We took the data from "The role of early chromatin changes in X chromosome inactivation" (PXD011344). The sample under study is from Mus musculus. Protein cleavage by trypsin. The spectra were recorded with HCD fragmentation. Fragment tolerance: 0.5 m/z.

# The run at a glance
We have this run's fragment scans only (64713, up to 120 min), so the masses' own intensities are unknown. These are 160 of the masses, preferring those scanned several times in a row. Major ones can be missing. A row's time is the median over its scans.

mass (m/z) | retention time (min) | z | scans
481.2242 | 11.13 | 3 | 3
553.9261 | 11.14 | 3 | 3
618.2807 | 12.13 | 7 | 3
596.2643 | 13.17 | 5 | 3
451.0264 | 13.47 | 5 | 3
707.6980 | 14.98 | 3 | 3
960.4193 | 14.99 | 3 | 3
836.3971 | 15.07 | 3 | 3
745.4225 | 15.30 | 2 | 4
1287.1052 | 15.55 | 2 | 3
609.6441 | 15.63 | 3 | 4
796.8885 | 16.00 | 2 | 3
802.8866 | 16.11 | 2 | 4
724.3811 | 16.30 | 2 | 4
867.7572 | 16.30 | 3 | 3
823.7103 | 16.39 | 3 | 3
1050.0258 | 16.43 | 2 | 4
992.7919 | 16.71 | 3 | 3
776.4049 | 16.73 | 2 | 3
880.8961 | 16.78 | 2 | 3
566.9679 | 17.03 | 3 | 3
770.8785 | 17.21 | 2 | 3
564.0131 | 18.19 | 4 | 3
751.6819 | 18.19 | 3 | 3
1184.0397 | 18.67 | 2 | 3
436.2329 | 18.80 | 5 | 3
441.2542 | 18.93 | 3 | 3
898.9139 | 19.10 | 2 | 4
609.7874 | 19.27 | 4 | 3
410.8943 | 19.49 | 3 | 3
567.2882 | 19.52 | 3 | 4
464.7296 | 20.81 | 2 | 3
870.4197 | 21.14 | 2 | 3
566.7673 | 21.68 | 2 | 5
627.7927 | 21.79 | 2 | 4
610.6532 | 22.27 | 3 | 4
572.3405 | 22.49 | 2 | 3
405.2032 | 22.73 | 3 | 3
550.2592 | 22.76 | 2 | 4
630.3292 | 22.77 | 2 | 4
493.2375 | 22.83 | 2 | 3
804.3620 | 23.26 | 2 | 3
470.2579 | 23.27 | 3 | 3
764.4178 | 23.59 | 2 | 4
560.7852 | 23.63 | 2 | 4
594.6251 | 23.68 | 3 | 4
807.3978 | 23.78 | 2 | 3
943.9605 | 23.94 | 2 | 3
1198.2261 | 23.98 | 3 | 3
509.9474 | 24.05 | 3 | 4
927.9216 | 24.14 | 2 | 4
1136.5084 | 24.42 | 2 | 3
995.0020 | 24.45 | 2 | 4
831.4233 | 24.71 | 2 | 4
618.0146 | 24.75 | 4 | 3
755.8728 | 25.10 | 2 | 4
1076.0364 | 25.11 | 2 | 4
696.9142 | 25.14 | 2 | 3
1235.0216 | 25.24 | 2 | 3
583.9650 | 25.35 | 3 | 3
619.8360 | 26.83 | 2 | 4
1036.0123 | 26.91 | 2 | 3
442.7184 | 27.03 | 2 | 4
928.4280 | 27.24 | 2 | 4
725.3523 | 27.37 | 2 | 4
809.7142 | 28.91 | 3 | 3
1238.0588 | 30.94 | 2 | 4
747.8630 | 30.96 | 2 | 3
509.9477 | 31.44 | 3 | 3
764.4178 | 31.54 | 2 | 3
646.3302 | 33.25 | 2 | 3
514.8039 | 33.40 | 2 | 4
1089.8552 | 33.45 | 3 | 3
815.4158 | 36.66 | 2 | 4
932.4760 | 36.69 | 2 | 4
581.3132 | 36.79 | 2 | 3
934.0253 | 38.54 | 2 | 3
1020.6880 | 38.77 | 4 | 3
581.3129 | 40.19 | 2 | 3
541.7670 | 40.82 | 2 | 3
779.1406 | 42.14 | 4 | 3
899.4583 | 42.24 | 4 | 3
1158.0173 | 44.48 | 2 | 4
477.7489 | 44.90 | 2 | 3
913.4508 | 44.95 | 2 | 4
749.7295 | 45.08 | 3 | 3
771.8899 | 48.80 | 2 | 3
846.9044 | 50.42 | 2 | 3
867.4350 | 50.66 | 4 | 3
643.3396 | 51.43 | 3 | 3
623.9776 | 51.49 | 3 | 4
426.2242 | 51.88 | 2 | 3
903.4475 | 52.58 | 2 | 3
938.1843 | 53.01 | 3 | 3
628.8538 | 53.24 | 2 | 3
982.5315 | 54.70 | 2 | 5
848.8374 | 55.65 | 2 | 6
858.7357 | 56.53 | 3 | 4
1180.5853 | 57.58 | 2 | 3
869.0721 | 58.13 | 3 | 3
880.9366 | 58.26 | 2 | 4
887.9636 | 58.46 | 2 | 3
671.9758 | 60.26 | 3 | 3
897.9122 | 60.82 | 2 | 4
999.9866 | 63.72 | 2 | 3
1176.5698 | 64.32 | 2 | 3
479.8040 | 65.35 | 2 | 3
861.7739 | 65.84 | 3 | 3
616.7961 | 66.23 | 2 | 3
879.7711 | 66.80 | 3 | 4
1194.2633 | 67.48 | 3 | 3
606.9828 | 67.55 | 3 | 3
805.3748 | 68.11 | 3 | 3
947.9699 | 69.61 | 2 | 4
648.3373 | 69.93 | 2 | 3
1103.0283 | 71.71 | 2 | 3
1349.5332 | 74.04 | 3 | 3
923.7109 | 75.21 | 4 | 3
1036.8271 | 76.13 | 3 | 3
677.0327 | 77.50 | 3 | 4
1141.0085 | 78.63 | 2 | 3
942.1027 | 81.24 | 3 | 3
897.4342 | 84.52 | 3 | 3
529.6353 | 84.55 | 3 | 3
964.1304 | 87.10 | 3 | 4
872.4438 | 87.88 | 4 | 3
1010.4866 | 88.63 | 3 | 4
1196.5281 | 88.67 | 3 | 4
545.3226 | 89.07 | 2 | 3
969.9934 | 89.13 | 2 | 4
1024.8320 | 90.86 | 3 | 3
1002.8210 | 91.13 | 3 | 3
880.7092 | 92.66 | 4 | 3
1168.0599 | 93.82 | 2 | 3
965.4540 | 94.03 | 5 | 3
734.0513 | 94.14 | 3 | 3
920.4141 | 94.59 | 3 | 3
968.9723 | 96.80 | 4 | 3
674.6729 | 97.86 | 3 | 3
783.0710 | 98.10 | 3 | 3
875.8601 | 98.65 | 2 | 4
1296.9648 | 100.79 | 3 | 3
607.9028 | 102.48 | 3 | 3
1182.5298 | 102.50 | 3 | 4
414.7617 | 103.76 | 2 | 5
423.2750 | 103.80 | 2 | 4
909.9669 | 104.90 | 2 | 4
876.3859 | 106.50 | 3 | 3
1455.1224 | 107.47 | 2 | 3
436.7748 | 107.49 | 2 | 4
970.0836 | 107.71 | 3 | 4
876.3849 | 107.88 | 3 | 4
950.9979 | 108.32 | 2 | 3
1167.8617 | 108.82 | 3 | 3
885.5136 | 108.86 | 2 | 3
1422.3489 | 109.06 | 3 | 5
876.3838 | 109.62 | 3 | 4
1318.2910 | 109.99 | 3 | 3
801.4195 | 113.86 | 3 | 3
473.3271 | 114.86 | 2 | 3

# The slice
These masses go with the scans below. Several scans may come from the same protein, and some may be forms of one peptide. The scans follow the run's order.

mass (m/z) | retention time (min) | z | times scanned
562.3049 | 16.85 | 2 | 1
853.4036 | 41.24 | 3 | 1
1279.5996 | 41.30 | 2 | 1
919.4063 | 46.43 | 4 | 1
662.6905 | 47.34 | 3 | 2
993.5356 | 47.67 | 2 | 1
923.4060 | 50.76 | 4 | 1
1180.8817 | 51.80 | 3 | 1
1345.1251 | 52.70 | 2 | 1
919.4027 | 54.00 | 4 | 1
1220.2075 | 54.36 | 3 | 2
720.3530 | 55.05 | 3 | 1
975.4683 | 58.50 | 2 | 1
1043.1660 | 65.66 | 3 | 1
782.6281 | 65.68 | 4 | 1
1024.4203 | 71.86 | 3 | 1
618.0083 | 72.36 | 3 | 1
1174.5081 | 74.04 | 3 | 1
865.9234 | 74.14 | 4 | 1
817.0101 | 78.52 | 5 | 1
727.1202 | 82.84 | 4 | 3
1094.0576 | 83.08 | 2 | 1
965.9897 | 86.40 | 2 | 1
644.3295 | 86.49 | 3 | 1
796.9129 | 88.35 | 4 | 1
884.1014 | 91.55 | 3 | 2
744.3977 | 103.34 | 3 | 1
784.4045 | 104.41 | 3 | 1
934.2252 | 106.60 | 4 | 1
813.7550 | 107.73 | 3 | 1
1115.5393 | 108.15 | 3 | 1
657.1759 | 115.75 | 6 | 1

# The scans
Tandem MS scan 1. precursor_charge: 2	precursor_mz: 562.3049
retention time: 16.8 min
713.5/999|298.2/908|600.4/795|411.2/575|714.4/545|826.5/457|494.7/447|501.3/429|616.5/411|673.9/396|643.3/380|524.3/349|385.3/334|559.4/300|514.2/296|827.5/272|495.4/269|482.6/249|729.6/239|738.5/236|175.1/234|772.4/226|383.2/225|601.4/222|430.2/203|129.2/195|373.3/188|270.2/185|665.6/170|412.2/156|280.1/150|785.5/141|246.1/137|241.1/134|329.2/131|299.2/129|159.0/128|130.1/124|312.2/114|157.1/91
Sequence: GCHLLVATPGR, probability 99%
From: ATP-dependent RNA helicase DDX3X (Ddx3x, Q62167) (or a close relative)
Marked peaks: 175.1 y1, 329.2 y3, 430.2 y4, 501.3 y5, 600.4 y6, 713.5 y7, 826.5 y8, 482.6 y9^2, 298.2 b3, 411.2 b4, 524.3 b5, 157.1 y1-H2O, 280.1 b3-H2O, 270.2 a3, 383.2 a4, 312.2 b6^2 or y3-NH3, 412.2 b4 13C, 601.4 y6 13C, 714.4 y7 13C, 827.5 y8 13C

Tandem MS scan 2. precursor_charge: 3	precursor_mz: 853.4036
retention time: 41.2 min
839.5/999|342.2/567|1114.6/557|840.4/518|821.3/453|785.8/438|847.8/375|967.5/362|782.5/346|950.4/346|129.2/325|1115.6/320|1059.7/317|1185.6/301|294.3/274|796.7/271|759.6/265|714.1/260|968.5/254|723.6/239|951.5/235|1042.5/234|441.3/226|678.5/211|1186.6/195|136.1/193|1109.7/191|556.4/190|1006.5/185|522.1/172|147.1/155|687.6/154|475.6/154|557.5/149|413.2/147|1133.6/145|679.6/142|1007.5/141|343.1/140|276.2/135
Sequence: FGHVDQEKTPSFAFQGGSNTEFK, probability 99%
From: E3 SUMO-protein ligase RanBP2 (Ranbp2, Q9ERU9)
Marked peaks: 147.1 y1, 294.3 y2, 782.5 y7, 839.5 y8, 967.5 y9, 1114.6 y10, 1185.6 y11, 1059.7 y19^2, 785.8 y21^3, 342.2 b3, 441.3 b4, 556.4 b5, 1042.5 b9, 522.1 b9^2, 687.6 b12^2, 796.7 b14^2, 129.2 y1-H2O, 276.2 y2-H2O, 950.4 y9-NH3, 678.5 b12-H2O^2, 714.1 b13-H2O^2, 413.2 a4, 847.8 prec-H2O^3, 840.4 y8 13C, 951.5 y9-NH3 13C, 968.5 y9 13C, 1115.6 y10 13C, 1186.6 y11 13C

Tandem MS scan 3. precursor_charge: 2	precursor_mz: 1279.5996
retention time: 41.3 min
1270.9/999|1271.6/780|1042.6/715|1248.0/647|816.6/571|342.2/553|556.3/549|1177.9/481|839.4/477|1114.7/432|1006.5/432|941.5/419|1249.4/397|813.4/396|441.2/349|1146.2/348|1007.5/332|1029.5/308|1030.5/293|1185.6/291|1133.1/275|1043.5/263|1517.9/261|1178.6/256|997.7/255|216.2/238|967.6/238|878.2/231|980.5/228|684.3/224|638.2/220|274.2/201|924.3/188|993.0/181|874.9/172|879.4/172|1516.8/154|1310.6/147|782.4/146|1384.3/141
The same neutral mass as scan 2, in a different charge state and at about the same time. Recurring here: that scan's b4, b5, b9, y7, y8, y9, y10 and y11.
Sequence: FGHVDQEKTPSFAFQGGSNTEFK, probability 99%
From: E3 SUMO-protein ligase RanBP2 (Ranbp2, Q9ERU9)
Marked peaks: 638.2 y5, 782.4 y7, 839.4 y8, 967.6 y9, 1114.7 y10, 1185.6 y11, 1516.8 y14, 1177.9 y21^2, 342.2 b3, 441.2 b4, 556.3 b5, 684.3 b6, 813.4 b7, 941.5 b8, 1042.6 b9, 1133.1 b21^2, 993.0 y18-H2O^2, 924.3 b8-NH3, 1270.9 prec-H2O^2, 1271.6 prec-NH3^2, 1043.5 b9 13C

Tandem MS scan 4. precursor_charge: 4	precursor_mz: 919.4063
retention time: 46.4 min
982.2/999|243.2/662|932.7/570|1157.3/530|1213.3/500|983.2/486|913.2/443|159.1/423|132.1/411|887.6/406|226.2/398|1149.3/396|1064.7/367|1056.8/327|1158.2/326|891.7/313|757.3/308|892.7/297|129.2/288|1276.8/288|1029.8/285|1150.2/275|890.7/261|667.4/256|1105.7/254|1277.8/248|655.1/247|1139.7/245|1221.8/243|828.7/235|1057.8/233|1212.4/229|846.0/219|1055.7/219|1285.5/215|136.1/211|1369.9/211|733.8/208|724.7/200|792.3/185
Sequence: NQSQGYNQW(+15.99)QQGQFWGQKPWSQHYHQGYY, probability 30%
From: Heterogeneous nuclear ribonucleoprotein U (Hnrnpu, Q8VEK3), if the peptide is right
Marked peaks: 667.4 y5, 1056.8 y16^2, 1149.3 y18^2, 1213.3 y19^2, 243.2 b2, 792.3 b7, 1105.7 b18^2, 226.2 b2-NH3, 136.1 immonium Y, 159.1 immonium W

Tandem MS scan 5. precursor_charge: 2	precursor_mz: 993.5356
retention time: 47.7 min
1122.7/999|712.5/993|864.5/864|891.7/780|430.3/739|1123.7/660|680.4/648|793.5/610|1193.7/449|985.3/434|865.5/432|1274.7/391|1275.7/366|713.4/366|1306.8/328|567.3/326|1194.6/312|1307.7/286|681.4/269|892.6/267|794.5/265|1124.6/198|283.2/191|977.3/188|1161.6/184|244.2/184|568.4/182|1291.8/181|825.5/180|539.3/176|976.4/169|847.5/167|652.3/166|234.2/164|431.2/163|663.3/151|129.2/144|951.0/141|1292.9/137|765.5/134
Sequence: NVESHLLAPAEIPGQPVSK, probability 90%
From: Eukaryotic translation initiation factor 4E transporter (Eif4enif1, Q9EST3)
Marked peaks: 234.2 y2, 430.3 y4, 712.5 y7, 825.5 y8, 1122.7 y11, 1193.7 y12, 1306.8 y13, 567.3 b5, 680.4 b6, 793.5 b7, 864.5 b8, 1161.6 b11, 1274.7 b12, 129.2 y1-H2O, 663.3 b6-NH3, 847.5 b8-NH3, 539.3 a5, 652.3 a6, 765.5 a7, 431.2 y4 13C, 681.4 b6 13C, 713.4 y7 13C, 794.5 b7 13C, 865.5 b8 13C, 1123.7 y11 13C, 1194.6 y12 13C, 1275.7 b12 13C, 1307.7 y13 13C

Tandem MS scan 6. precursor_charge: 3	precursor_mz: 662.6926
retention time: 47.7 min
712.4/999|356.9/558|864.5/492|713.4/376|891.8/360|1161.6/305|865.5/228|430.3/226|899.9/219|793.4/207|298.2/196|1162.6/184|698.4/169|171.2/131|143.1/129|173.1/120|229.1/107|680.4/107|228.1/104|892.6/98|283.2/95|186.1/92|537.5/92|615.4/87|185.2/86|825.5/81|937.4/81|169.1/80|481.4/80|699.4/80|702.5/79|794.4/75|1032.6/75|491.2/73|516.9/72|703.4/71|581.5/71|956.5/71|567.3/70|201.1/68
Same neutral mass as scan 5, at another charge and at about the same time. Recurring here: scan 5's b5, b6, b7, b8, b11, y4, y7 and y8.
Sequence: NVESHLLAPAEIPGQPVSK, probability 99%
From: Eukaryotic translation initiation factor 4E transporter (Eif4enif1, Q9EST3)
Marked peaks: 430.3 y4, 615.4 y6, 712.4 y7, 356.9 y7^2, 825.5 y8, 567.3 b5, 680.4 b6, 793.4 b7, 864.5 b8, 481.4 b9^2, 1032.6 b10, 516.9 b10^2, 1161.6 b11, 581.5 b11^2, 186.1 a2, 713.4 y7 13C, 794.4 b7 13C, 865.5 b8 13C, 1162.6 b11 13C

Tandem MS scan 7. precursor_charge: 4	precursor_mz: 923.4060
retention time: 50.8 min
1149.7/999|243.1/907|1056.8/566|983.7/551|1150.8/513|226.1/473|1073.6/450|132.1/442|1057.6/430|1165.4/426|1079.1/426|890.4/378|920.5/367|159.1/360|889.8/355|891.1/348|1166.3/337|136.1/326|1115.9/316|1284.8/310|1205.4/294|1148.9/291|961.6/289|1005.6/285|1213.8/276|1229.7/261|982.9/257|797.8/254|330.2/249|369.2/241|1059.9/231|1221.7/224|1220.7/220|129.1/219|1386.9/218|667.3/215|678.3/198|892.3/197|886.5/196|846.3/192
Sequence: NQSQGYNQW(+31.99)QQGQFWGQKPWSQHYHQGYY, probability 35%
From: Heterogeneous nuclear ribonucleoprotein U (Hnrnpu, Q8VEK3), if the peptide is right
Marked peaks: 667.3 y5, 797.8 y12^2, 890.4 y14^2, 982.9 y15^2, 1056.8 y16^2, 1148.9 y18^2, 1059.9 y24^3, 243.1 b2, 330.2 b3, 678.3 b6, 920.5 b8, 226.1 b2-NH3, 136.1 immonium Y, 159.1 immonium W

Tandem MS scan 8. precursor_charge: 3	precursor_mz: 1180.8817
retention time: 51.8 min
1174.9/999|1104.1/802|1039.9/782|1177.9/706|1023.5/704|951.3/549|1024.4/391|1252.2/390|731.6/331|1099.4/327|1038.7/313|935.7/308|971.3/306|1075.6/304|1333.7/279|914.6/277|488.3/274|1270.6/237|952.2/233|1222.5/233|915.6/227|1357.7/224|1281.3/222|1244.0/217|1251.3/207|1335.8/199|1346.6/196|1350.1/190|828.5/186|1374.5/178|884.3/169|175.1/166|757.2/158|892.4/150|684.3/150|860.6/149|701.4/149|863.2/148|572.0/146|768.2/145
Sequence: SHETDGGSAHGDEEDDGPHFEPVVPLPDKIEVK at M+1, probability 90%
From: E3 SUMO-protein ligase RanBP2 (Ranbp2, Q9ERU9)
Marked peaks: 488.3 y4, 731.6 y6, 828.5 y7, 1038.7 y9, 1333.7 y12, 951.3 y17^2, 1281.3 y23^2, 1350.1 y24^2, 684.3 b7, 1039.9 b20^2, 1104.1 b21^2, 1251.3 b24^2, 1174.9 prec-H2O^3

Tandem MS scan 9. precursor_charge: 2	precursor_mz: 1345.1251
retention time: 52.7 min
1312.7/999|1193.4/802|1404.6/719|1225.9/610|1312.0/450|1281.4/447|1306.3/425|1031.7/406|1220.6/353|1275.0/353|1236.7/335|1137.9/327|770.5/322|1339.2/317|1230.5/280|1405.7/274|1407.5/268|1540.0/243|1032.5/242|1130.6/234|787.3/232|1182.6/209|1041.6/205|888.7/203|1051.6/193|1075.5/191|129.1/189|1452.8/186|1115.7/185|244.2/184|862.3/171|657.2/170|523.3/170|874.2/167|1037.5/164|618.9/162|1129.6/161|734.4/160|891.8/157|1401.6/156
Sequence: TSEENLLSSNPIPNTDQDSSTTNPK, probability 90%
From: Eukaryotic translation initiation factor 4E transporter (Eif4enif1, Q9EST3)
Marked peaks: 244.2 y2, 734.4 y7, 1193.4 y11, 1404.6 y13, 787.3 b7, 874.2 b8, 1075.5 b10, 129.1 y1-H2O, 657.2 b6-NH3, 1405.7 y13 13C

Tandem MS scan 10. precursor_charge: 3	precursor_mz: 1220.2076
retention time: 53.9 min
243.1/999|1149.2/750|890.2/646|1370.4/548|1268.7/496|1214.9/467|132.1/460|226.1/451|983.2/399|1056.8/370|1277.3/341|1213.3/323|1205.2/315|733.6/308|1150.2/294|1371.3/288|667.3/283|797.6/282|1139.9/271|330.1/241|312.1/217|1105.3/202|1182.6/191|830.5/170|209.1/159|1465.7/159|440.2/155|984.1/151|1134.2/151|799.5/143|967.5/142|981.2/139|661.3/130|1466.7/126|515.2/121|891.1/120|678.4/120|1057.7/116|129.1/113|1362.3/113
Sequence: NQSQGYNQWQQGQFWGQKPWSQHYHQGYY, probability 99%
From: Heterogeneous nuclear ribonucleoprotein U (Hnrnpu, Q8VEK3)
Marked peaks: 667.3 y5, 830.5 y6, 967.5 y7, 1182.6 y9, 1465.7 y11, 733.6 y11^2, 797.6 y12^2, 890.2 y14^2, 983.2 y15^2, 1056.8 y16^2, 1149.2 y18^2, 1213.3 y19^2, 1277.3 y20^2, 1370.4 y21^2, 243.1 b2, 330.1 b3, 515.2 b5, 678.4 b6, 226.1 b2-NH3, 312.1 b3-H2O, 440.2 b4-H2O, 661.3 b6-NH3, 1139.9 y27^3 or y18-H2O^2, 1466.7 y11 13C

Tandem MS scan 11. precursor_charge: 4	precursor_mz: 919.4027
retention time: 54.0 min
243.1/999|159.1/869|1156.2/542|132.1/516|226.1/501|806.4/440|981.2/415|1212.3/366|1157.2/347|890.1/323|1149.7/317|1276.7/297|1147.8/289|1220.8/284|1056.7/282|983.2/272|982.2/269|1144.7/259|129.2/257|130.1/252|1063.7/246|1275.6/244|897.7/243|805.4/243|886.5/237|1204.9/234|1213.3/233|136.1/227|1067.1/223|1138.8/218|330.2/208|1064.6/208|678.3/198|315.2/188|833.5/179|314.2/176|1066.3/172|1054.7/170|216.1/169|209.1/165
Sequence: unidentified

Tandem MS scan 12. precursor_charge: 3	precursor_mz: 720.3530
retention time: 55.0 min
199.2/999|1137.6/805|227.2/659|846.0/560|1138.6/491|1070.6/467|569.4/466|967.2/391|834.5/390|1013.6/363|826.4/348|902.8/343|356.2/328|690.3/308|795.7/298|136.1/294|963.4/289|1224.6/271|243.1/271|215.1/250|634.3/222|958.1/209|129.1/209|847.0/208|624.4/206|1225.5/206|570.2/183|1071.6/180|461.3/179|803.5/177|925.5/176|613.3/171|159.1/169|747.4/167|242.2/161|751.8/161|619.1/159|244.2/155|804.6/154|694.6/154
Sequence: LLELTSDYSPDVSDYKEGK, probability 99%
From: Coilin (Coil, Q5SU73)
Marked peaks: 461.3 y4, 624.4 y5, 826.4 y7, 925.5 y8, 1137.6 y10, 569.4 y10^2, 1224.6 y11, 694.6 y12^2, 751.8 y13^2, 795.7 y14^2, 846.0 y15^2, 902.8 y16^2, 967.2 y17^2, 227.2 b2, 356.2 b3, 129.1 y1-H2O, 958.1 y17-H2O^2, 199.2 a2, 136.1 immonium Y, 1138.6 y10 13C, 1225.5 y11 13C

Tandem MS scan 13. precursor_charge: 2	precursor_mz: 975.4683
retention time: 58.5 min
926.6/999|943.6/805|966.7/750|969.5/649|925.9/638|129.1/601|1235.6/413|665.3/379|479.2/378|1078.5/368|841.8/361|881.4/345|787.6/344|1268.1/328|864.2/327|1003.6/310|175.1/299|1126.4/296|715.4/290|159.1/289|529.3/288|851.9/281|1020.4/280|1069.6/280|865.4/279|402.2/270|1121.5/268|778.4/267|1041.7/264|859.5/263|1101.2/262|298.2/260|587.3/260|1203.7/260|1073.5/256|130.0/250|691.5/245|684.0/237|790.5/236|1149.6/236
Sequence: VPNAM(+15.99)SVNDEVLSVTACGK, probability 90%
From: Murinoglobulin-1 (Mug1, P28665)
Marked peaks: 479.2 y5, 665.3 y7, 778.4 y8, 1121.5 y11, 1235.6 y12, 925.9 y18^2, 529.3 b5, 715.4 b7, 1073.5 b10, 129.1 y1-H2O, 859.5 y9-H2O, 966.7 prec-H2O^2

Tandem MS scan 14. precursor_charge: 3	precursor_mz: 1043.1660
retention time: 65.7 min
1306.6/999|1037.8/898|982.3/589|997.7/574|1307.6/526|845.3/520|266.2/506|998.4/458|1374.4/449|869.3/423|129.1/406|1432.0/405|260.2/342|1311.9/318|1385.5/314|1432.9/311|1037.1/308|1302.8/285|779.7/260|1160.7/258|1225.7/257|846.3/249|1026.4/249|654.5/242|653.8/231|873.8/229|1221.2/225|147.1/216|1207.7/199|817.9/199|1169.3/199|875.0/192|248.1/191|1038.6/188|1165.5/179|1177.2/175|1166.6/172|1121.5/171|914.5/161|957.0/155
Sequence: HKDGSYSAFGDQNGEREGNTWLTAFVLK, probability 90%
From: Murinoglobulin-1 (Mug1, P28665) (or a close relative)
Marked peaks: 147.1 y1, 260.2 y2, 982.3 y17^2, 1177.2 y21^2, 1374.4 y25^2, 1432.0 y26^2, 997.7 y27^3, 266.2 b2, 1165.5 b11, 1169.3 b21^2, 1225.7 b22^2, 1311.9 b24^2, 1385.5 b25^2, 957.0 b26^3, 129.1 y1-H2O, 248.1 b2-H2O, 779.7 b21^3 or y21-NH3^3

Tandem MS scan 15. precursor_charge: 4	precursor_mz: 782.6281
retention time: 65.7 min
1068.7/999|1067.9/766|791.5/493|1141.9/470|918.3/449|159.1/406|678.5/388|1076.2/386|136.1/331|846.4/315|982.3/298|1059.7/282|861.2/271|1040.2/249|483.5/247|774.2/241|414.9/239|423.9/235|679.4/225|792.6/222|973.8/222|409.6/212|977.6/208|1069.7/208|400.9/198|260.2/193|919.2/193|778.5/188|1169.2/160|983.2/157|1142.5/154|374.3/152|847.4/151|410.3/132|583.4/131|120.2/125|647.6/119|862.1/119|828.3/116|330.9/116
The same neutral mass as scan 14, in a different charge state and at about the same time. Recurring here: scan 14's b21^2, y2 and y17^2.
Sequence: HKDGSYSAFGDQNGEREGNTWLTAFVLK, probability 90%
From: Murinoglobulin-1 (Mug1, P28665) (or a close relative)
Marked peaks: 260.2 y2, 678.5 y6, 791.5 y7, 977.6 y8, 861.2 y15^2, 918.3 y16^2, 982.3 y17^2, 1067.9 y19^2, 1141.9 y20^2, 846.4 b8, 423.9 b8^2, 583.4 b11^2, 647.6 b12^2, 1076.2 b20^2, 1169.2 b21^2, 828.3 b8-H2O, 410.3 a4, 778.5 prec-H2O^4, 120.2 immonium F, 136.1 immonium Y, 159.1 immonium W, 679.4 y6 13C, 792.6 y7 13C, 847.4 b8 13C

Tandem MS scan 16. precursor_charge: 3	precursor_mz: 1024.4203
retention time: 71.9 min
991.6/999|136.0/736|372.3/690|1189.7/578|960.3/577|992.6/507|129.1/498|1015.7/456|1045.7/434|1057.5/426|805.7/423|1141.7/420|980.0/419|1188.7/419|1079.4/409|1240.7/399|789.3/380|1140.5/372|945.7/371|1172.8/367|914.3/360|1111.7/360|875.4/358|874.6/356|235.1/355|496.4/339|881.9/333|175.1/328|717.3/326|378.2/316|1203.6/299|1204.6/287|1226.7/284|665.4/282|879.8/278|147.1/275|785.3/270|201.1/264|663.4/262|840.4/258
Sequence: VYDYYETDEM(+15.99)AFAEYSSPCSTDKQNV, probability 60%
From: Murinoglobulin-1 (Mug1, P28665), if the peptide is right
Marked peaks: 991.6 y9, 496.4 y9^2, 378.2 b3, 663.4 b10^2, 235.1 a2, 136.0 immonium Y, 992.6 y9 13C

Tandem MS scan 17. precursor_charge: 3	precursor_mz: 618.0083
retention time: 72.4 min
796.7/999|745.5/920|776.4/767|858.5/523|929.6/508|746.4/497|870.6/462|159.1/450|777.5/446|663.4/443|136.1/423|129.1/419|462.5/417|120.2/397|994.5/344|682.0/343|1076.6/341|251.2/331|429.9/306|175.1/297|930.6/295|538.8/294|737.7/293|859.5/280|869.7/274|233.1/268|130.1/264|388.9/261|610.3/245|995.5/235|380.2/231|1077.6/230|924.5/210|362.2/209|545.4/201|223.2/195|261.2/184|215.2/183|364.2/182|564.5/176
Sequence: HLEPWLFAIEAEKLR, probability 99%
From: Nuclear exosome regulator NRDE2 (Nrde2, Q80XC6)
Marked peaks: 175.1 y1, 545.4 y4, 745.5 y6, 858.5 y7, 429.9 y7^2, 929.6 y8, 1076.6 y9, 538.8 y9^2, 251.2 b2, 380.2 b3, 663.4 b5, 776.4 b6, 388.9 b6^2, 462.5 b7^2, 994.5 b8, 233.1 b2-H2O, 362.2 b3-H2O, 223.2 a2, 120.2 immonium F, 159.1 immonium W, 746.4 y6 13C, 777.5 b6 13C, 859.5 y7 13C, 930.6 y8 13C, 995.5 b8 13C, 1077.6 y9 13C

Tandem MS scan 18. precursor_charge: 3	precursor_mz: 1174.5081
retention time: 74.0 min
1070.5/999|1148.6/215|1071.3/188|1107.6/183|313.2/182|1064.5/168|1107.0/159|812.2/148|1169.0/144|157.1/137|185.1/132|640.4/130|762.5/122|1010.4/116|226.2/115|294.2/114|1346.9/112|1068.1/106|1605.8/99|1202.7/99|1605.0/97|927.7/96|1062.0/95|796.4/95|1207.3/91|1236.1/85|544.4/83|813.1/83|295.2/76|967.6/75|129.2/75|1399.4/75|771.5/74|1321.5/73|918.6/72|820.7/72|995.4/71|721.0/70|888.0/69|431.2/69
Sequence: SPQPPVEEEDEHFDDTVVCLDTYNCDLHFK, probability 60%
From: Heterogeneous nuclear ribonucleoprotein U (Hnrnpu, Q8VEK3), if the peptide is right
Marked peaks: 294.2 y2, 431.2 y3, 544.4 y4, 762.5 y6, 1207.3 y20^2, 1070.5 y27^3, 185.1 b2, 313.2 b3, 129.2 y1-H2O, 967.6 b17-H2O^2, 157.1 a2

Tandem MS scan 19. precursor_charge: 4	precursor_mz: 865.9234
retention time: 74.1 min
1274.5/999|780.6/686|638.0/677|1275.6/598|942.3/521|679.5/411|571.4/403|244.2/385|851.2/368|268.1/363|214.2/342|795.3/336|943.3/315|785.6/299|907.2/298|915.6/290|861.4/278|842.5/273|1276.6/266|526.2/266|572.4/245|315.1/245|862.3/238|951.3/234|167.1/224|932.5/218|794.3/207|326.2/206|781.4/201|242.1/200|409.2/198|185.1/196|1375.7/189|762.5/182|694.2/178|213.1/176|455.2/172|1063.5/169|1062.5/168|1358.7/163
Sequence: unknown

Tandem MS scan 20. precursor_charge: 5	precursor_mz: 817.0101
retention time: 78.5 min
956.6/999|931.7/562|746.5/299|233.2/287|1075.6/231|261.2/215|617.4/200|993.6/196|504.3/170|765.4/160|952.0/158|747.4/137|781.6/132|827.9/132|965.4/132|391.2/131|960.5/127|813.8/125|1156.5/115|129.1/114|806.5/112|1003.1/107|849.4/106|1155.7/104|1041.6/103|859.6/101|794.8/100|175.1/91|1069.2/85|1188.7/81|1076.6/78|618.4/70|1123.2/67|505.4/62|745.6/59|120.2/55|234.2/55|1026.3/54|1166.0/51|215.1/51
Sequence: unassigned

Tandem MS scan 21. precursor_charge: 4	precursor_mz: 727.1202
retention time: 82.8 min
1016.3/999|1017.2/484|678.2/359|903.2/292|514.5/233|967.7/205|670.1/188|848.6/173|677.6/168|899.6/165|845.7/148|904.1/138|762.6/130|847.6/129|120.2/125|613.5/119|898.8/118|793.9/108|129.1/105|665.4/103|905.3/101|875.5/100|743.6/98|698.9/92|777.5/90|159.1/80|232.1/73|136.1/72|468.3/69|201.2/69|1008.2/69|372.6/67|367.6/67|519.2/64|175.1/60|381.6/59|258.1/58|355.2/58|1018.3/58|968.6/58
Sequence: EKPYFPIPEDCTFIQNVPLEDRVR, probability 99%
From: Heterogeneous nuclear ribonucleoprotein U (Hnrnpu, Q8VEK3)
Marked peaks: 175.1 y1, 613.5 y10^2, 670.1 y11^2, 743.6 y12^2, 793.9 y13^2, 845.7 y14^2, 903.2 y15^2, 967.7 y16^2, 1016.3 y17^2, 258.1 b2, 355.2 b3, 665.4 b5, 762.6 b6, 381.6 b6^2, 875.5 b7, 847.6 a7, 120.2 immonium F, 136.1 immonium Y

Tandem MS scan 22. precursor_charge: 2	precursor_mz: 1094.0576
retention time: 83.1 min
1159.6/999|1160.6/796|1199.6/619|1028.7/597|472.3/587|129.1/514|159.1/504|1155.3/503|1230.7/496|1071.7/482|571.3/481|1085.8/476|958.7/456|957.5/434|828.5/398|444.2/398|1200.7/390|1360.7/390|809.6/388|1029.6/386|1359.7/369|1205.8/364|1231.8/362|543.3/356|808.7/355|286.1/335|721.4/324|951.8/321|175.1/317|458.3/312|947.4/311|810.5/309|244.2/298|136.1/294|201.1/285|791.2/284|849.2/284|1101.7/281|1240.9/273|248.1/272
Sequence: GLDWVKEEAPDILCLQETK, probability 99%
From: DNA repair nuclease/redox regulator APEX1 (Apex1, P28352)
Marked peaks: 248.1 y2, 721.4 y6, 947.4 y8, 1159.6 y10, 1230.7 y11, 1359.7 y12, 951.8 y16^2, 286.1 b3, 472.3 b4, 571.3 b5, 828.5 b7, 957.5 b8, 1028.7 b9, 129.1 y1-H2O, 543.3 a5, 159.1 immonium W, 1029.6 b9 13C, 1160.6 y10 13C, 1231.8 y11 13C, 1360.7 y12 13C

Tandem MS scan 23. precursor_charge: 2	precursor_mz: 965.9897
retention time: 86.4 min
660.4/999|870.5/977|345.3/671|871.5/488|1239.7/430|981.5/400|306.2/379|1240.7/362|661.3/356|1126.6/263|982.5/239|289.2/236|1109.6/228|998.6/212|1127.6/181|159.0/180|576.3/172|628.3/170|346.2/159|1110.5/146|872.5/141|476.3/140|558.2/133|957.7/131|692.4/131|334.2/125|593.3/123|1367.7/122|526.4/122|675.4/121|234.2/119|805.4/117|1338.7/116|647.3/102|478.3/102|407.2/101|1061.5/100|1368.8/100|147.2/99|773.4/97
Sequence: WFGSDVLQQPLPSMPTK, probability 99%
From: Eukaryotic translation initiation factor 4E transporter (Eif4enif1, Q9EST3)
Marked peaks: 147.2 y1, 345.3 y3, 476.3 y4, 660.4 y6, 773.4 y7, 870.5 y8, 998.6 y9, 1126.6 y10, 1239.7 y11, 1338.7 y12, 334.2 b2, 478.3 b4, 593.3 b5, 692.4 b6, 805.4 b7, 1061.5 b9, 981.5 y9-NH3, 1109.6 y10-NH3, 306.2 a2, 661.3 y6 13C, 871.5 y8 13C, 982.5 y9-NH3 13C, 1110.5 y10-NH3 13C, 1127.6 y10 13C, 1240.7 y11 13C

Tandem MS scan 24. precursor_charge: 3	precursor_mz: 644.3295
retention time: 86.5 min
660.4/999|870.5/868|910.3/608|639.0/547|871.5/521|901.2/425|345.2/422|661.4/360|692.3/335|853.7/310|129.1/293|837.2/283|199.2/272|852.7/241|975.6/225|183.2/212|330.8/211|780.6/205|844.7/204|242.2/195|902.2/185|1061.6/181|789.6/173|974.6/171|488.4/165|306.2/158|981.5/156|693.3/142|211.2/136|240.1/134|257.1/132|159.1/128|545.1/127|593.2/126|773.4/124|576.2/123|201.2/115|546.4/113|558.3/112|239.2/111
The same neutral mass as scan 23, at another charge and at about the same time. Recurring here: scan 23's b5, b6, b9, y3, y6, y7 and y8.
Sequence: WFGSDVLQQPLPSMPTK, probability 90%
From: Eukaryotic translation initiation factor 4E transporter (Eif4enif1, Q9EST3)
Marked peaks: 345.2 y3, 660.4 y6, 330.8 y6^2, 773.4 y7, 870.5 y8, 593.2 b5, 692.3 b6, 1061.6 b9, 129.1 y1-H2O, 546.4 y5-NH3, 981.5 y9-NH3, 306.2 a2, 159.1 immonium W, 661.4 y6 13C, 693.3 b6 13C, 871.5 y8 13C

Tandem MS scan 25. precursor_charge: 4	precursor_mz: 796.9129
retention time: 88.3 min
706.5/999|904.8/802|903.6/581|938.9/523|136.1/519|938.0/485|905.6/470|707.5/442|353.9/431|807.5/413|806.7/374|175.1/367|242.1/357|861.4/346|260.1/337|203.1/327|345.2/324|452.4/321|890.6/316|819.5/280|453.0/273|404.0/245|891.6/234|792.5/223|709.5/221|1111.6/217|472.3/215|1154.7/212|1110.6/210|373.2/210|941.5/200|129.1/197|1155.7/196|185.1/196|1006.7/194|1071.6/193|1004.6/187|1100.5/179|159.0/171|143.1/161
Sequence: SGDIPVHLETMEPGAMYCVKAQALVKAIGR, probability 90% or TTGIVMDSGDGVTHTVPIYEGYALPHAILR at M+1, probability 5%
From: Interleukin 20 receptor beta (Il20rb, E9Q9A6)
Marked peaks, taking the likeliest candidate: 175.1 y1, 345.2 y3, 1154.7 y11, 861.4 y16^2, 938.9 y18^2, 260.1 b3, 373.2 b4, 706.5 b7, 353.9 b7^2, 819.5 b8, 1004.6 b29^3, 242.1 b3-H2O, 792.5 prec-H2O^4, 136.1 immonium Y, 707.5 b7 13C, 1155.7 y11 13C

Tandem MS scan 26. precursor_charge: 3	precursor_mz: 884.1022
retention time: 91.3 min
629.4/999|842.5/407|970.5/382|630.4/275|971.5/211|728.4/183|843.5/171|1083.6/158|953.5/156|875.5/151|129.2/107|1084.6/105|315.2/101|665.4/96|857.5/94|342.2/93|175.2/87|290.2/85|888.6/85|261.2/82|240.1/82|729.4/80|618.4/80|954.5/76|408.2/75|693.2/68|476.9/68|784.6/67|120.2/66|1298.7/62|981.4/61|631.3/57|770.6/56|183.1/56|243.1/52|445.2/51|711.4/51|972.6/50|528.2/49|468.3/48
Relative to scan 21, the neutral mass is about 255.17 Da lighter. Recurring here: that scan's b5, b7 and y1. Moved by the same mass, divided by the ion's charge: that scan's y17^2 to 888.6 (y15^2 here).
Sequence: EKPYFPIPEDCTFIQNVPLEDR, probability 99%
From: Heterogeneous nuclear ribonucleoprotein U (Hnrnpu, Q8VEK3)
Marked peaks: 175.2 y1, 290.2 y2, 629.4 y5, 315.2 y5^2, 728.4 y6, 842.5 y7, 970.5 y8, 1083.6 y9, 888.6 y15^2, 665.4 b5, 875.5 b7, 972.6 b8, 784.6 b13^2, 240.1 b2-H2O, 857.5 b7-H2O, 120.2 immonium F, 630.4 y5 13C, 729.4 y6 13C, 843.5 y7 13C, 971.5 y8 13C, 1084.6 y9 13C

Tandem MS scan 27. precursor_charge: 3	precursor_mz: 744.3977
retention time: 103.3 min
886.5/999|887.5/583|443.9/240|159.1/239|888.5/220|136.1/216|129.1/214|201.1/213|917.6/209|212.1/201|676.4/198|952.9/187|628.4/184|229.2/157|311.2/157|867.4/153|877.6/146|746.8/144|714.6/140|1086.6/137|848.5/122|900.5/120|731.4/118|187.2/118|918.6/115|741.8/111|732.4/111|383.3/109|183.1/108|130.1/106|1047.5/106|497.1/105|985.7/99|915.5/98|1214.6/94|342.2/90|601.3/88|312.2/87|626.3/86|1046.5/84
Sequence: QLSAFAIWVQTVPLTCNNPK at M+1, probability 90%
From: Murinoglobulin-1 (Mug1, P28665)
Marked peaks: 676.4 y6, 886.5 y8, 443.9 y8^2, 985.7 y9, 1086.6 y10, 1214.6 y11, 731.4 b7, 917.6 b8, 129.1 y1-H2O, 311.2 b3-H2O, 383.3 b4-NH3, 601.3 b6-NH3, 900.5 b8-NH3, 159.1 immonium W, 887.5 y8 13C, 918.6 b8 13C

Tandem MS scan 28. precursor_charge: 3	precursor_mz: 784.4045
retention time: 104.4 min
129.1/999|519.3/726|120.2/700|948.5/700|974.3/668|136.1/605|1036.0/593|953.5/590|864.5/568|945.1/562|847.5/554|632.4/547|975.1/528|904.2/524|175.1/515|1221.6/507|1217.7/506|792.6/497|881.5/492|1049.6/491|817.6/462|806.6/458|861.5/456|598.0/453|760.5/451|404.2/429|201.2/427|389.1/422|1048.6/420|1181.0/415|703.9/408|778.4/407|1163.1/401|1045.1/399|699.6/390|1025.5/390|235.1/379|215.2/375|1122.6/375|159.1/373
Sequence: unassigned

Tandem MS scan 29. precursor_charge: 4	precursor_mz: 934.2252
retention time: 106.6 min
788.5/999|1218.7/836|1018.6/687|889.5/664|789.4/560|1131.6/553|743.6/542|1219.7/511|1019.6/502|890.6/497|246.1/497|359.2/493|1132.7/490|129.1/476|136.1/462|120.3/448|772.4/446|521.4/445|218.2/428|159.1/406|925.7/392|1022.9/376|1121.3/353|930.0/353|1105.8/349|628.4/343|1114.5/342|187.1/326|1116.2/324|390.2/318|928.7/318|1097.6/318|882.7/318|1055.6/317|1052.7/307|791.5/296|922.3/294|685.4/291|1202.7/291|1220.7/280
Sequence: NMLEGASAGFLKPTGLFAGQGGSGPGLSLETPGIMGWK, probability 90%
From: Coilin (Coil, Q5SU73)
Marked peaks: 390.2 y3, 521.4 y4, 788.5 y7, 889.5 y8, 1018.6 y9, 1131.6 y10, 1218.7 y11, 743.6 y14^2, 246.1 b2, 359.2 b3, 129.1 y1-H2O, 685.4 b7-H2O, 218.2 a2, 930.0 prec-H2O^4, 120.3 immonium F, 159.1 immonium W, 789.4 y7 13C, 1019.6 y9 13C, 1132.7 y10 13C

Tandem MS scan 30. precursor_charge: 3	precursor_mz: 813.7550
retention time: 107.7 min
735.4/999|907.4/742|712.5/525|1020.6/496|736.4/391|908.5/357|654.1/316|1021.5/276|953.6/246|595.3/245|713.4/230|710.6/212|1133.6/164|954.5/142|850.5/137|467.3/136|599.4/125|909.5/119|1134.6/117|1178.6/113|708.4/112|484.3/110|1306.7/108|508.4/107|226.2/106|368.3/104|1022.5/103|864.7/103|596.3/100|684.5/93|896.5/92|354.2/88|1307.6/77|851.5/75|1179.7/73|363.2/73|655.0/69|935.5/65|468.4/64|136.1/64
Sequence: IPSPIGFPSGPQQLLGDPFQGMR, probability 99%
From: Eukaryotic translation initiation factor 4E transporter (Eif4enif1, Q9EST3)
Marked peaks: 363.2 y3, 735.4 y6, 368.3 y6^2, 850.5 y7, 907.4 y8, 1020.6 y9, 1133.6 y10, 864.7 y16^2, 508.4 b5, 712.5 b7, 896.5 b9, 953.6 b10, 1178.6 b12, 1306.7 b13, 654.1 b13^2, 710.6 b14^2, 935.5 b10-H2O, 684.5 a7, 713.4 b7 13C, 736.4 y6 13C, 851.5 y7 13C, 908.5 y8 13C, 954.5 b10 13C, 1021.5 y9 13C, 1134.6 y10 13C, 1179.7 b12 13C, 1307.6 b13 13C

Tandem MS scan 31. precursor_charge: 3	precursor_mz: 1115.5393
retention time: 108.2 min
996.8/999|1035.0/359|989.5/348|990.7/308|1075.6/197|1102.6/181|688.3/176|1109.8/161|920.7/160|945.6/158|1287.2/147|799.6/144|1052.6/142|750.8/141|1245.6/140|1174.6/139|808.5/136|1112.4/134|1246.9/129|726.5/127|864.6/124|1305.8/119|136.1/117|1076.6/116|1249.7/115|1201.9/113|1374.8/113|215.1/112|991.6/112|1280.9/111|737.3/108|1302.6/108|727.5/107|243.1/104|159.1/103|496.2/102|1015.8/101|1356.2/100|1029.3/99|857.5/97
Sequence: LEDPGPEDSTSSQSLTNVLEAVSMMHTSLLR, probability 90%
From: Nuclear exosome regulator NRDE2 (Nrde2, Q80XC6)
Marked peaks: 726.5 y6, 857.5 y7, 1075.6 y9, 1174.6 y10, 1245.6 y11, 1374.8 y12, 945.6 y26^3, 996.8 y28^3, 1035.0 y29^3, 243.1 b2, 920.7 b18-H2O^2, 215.1 a2, 1076.6 y9 13C

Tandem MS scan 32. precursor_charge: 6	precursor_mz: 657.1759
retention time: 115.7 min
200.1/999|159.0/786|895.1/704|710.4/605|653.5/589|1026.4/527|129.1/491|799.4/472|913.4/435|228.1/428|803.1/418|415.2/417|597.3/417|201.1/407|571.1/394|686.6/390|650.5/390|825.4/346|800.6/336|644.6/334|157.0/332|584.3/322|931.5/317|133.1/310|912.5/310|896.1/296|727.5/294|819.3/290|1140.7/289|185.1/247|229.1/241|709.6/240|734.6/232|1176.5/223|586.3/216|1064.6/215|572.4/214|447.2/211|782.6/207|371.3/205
Sequence: NINITKDLLDLLVEAKQEVPSWLENMAFEHHYK, probability 90%
From: ATP-dependent RNA helicase DDX3X (Ddx3x, Q62167) (or a close relative)
Marked peaks: 447.2 y3, 584.3 y4, 931.5 y7, 1176.5 y9, 803.1 y12^2, 825.4 y20^3, 228.1 b2, 799.4 b7, 912.5 b8, 1140.7 b10, 1026.4 b18^2, 129.1 y1-H2O, 200.1 a2, 159.0 immonium W

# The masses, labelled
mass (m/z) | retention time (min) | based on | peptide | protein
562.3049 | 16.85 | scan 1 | GCHLLVATPGR | Ddx3x (or a close relative)
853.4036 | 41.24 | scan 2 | FGHVDQEKTPSFAFQGGSNTEFK | Ranbp2
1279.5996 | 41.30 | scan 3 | FGHVDQEKTPSFAFQGGSNTEFK | Ranbp2
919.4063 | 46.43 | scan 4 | NQSQGYNQW(+15.99)QQGQFWGQKPWSQHYHQGYY (only a guess) | Hnrnpu, if the peptide is right
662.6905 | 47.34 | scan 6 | NVESHLLAPAEIPGQPVSK | Eif4enif1
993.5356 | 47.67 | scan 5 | NVESHLLAPAEIPGQPVSK | Eif4enif1
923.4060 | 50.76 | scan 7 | NQSQGYNQW(+31.99)QQGQFWGQKPWSQHYHQGYY (only a guess) | Hnrnpu, if the peptide is right
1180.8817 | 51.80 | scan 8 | SHETDGGSAHGDEEDDGPHFEPVVPLPDKIEVK at M+1 | Ranbp2
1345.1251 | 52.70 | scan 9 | TSEENLLSSNPIPNTDQDSSTTNPK | Eif4enif1
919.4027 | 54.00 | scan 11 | unlabelled | -
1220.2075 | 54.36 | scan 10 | NQSQGYNQWQQGQFWGQKPWSQHYHQGYY | Hnrnpu
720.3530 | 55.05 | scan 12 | LLELTSDYSPDVSDYKEGK | Coil
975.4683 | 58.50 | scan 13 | VPNAM(+15.99)SVNDEVLSVTACGK | Mug1
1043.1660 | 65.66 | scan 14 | HKDGSYSAFGDQNGEREGNTWLTAFVLK | Mug1 (or a close relative)
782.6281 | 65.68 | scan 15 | HKDGSYSAFGDQNGEREGNTWLTAFVLK | Mug1 (or a close relative)
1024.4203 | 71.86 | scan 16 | VYDYYETDEM(+15.99)AFAEYSSPCSTDKQNV (uncertain) | Mug1, if the peptide is right
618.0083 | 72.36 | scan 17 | HLEPWLFAIEAEKLR | Nrde2
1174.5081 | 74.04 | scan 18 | SPQPPVEEEDEHFDDTVVCLDTYNCDLHFK (uncertain) | Hnrnpu, if the peptide is right
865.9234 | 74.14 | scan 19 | unlabelled | -
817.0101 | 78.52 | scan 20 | unlabelled | -
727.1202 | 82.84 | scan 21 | EKPYFPIPEDCTFIQNVPLEDRVR | Hnrnpu
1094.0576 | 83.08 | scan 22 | GLDWVKEEAPDILCLQETK | Apex1
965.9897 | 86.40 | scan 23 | WFGSDVLQQPLPSMPTK | Eif4enif1
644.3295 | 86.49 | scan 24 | WFGSDVLQQPLPSMPTK | Eif4enif1
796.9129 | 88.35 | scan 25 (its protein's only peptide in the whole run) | SGDIPVHLETMEPGAMYCVKAQALVKAIGR | Il20rb (rests on one peptide)
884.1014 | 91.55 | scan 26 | EKPYFPIPEDCTFIQNVPLEDR | Hnrnpu
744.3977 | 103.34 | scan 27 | QLSAFAIWVQTVPLTCNNPK at M+1 | Mug1
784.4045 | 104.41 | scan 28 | unlabelled | -
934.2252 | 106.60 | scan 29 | NMLEGASAGFLKPTGLFAGQGGSGPGLSLETPGIMGWK | Coil
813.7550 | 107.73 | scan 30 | IPSPIGFPSGPQQLLGDPFQGMR | Eif4enif1
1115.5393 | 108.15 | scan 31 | LEDPGPEDSTSSQSLTNVLEAVSMMHTSLLR | Nrde2
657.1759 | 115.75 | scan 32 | NINITKDLLDLLVEAKQEVPSWLENMAFEHHYK | Ddx3x (or a close relative)

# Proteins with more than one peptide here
- Scans 1 and 32: 2 peptides of ATP-dependent RNA helicase DDX3X (Ddx3x, Q62167). These scans cover residues 316-326 and 549-581 of its 662 residues. Each could also come from a close relative.
- Scans 2, 3 and 8: 2 peptides of E3 SUMO-protein ligase RanBP2 (Ranbp2, Q9ERU9). These scans cover residues 1147-1179 and 1696-1718 of its 3053 residues.
- Scans 5, 6, 9, 23, 24 and 30: 4 peptides of Eukaryotic translation initiation factor 4E transporter (Eif4enif1, Q9EST3). These scans cover residues 505-523, 584-606, 732-756 and 956-972 of its 983 residues.
- Scans 10, 21 and 26: 3 peptides of Heterogeneous nuclear ribonucleoprotein U (Hnrnpu, Q8VEK3). These scans cover residues 439-462 and 772-800 of its 800 residues. Scans 4, 7 and 18 may belong here too.
- Scans 12 and 29: 2 peptides of Coilin (Coil, Q5SU73). These scans cover residues 329-366 and 478-496 of its 570 residues.
- Scans 13, 14, 15 and 27: 3 peptides of Murinoglobulin-1 (Mug1, P28665). These scans cover residues 235-253, 1022-1049 and 1339-1358 of its 1476 residues. 1 of the peptides could also come from a close relative. Scan 16 may belong here too.
- Scans 17 and 31: 2 peptides of Nuclear exosome regulator NRDE2 (Nrde2, Q80XC6). These scans cover residues 948-978 and 1038-1052 of its 1172 residues.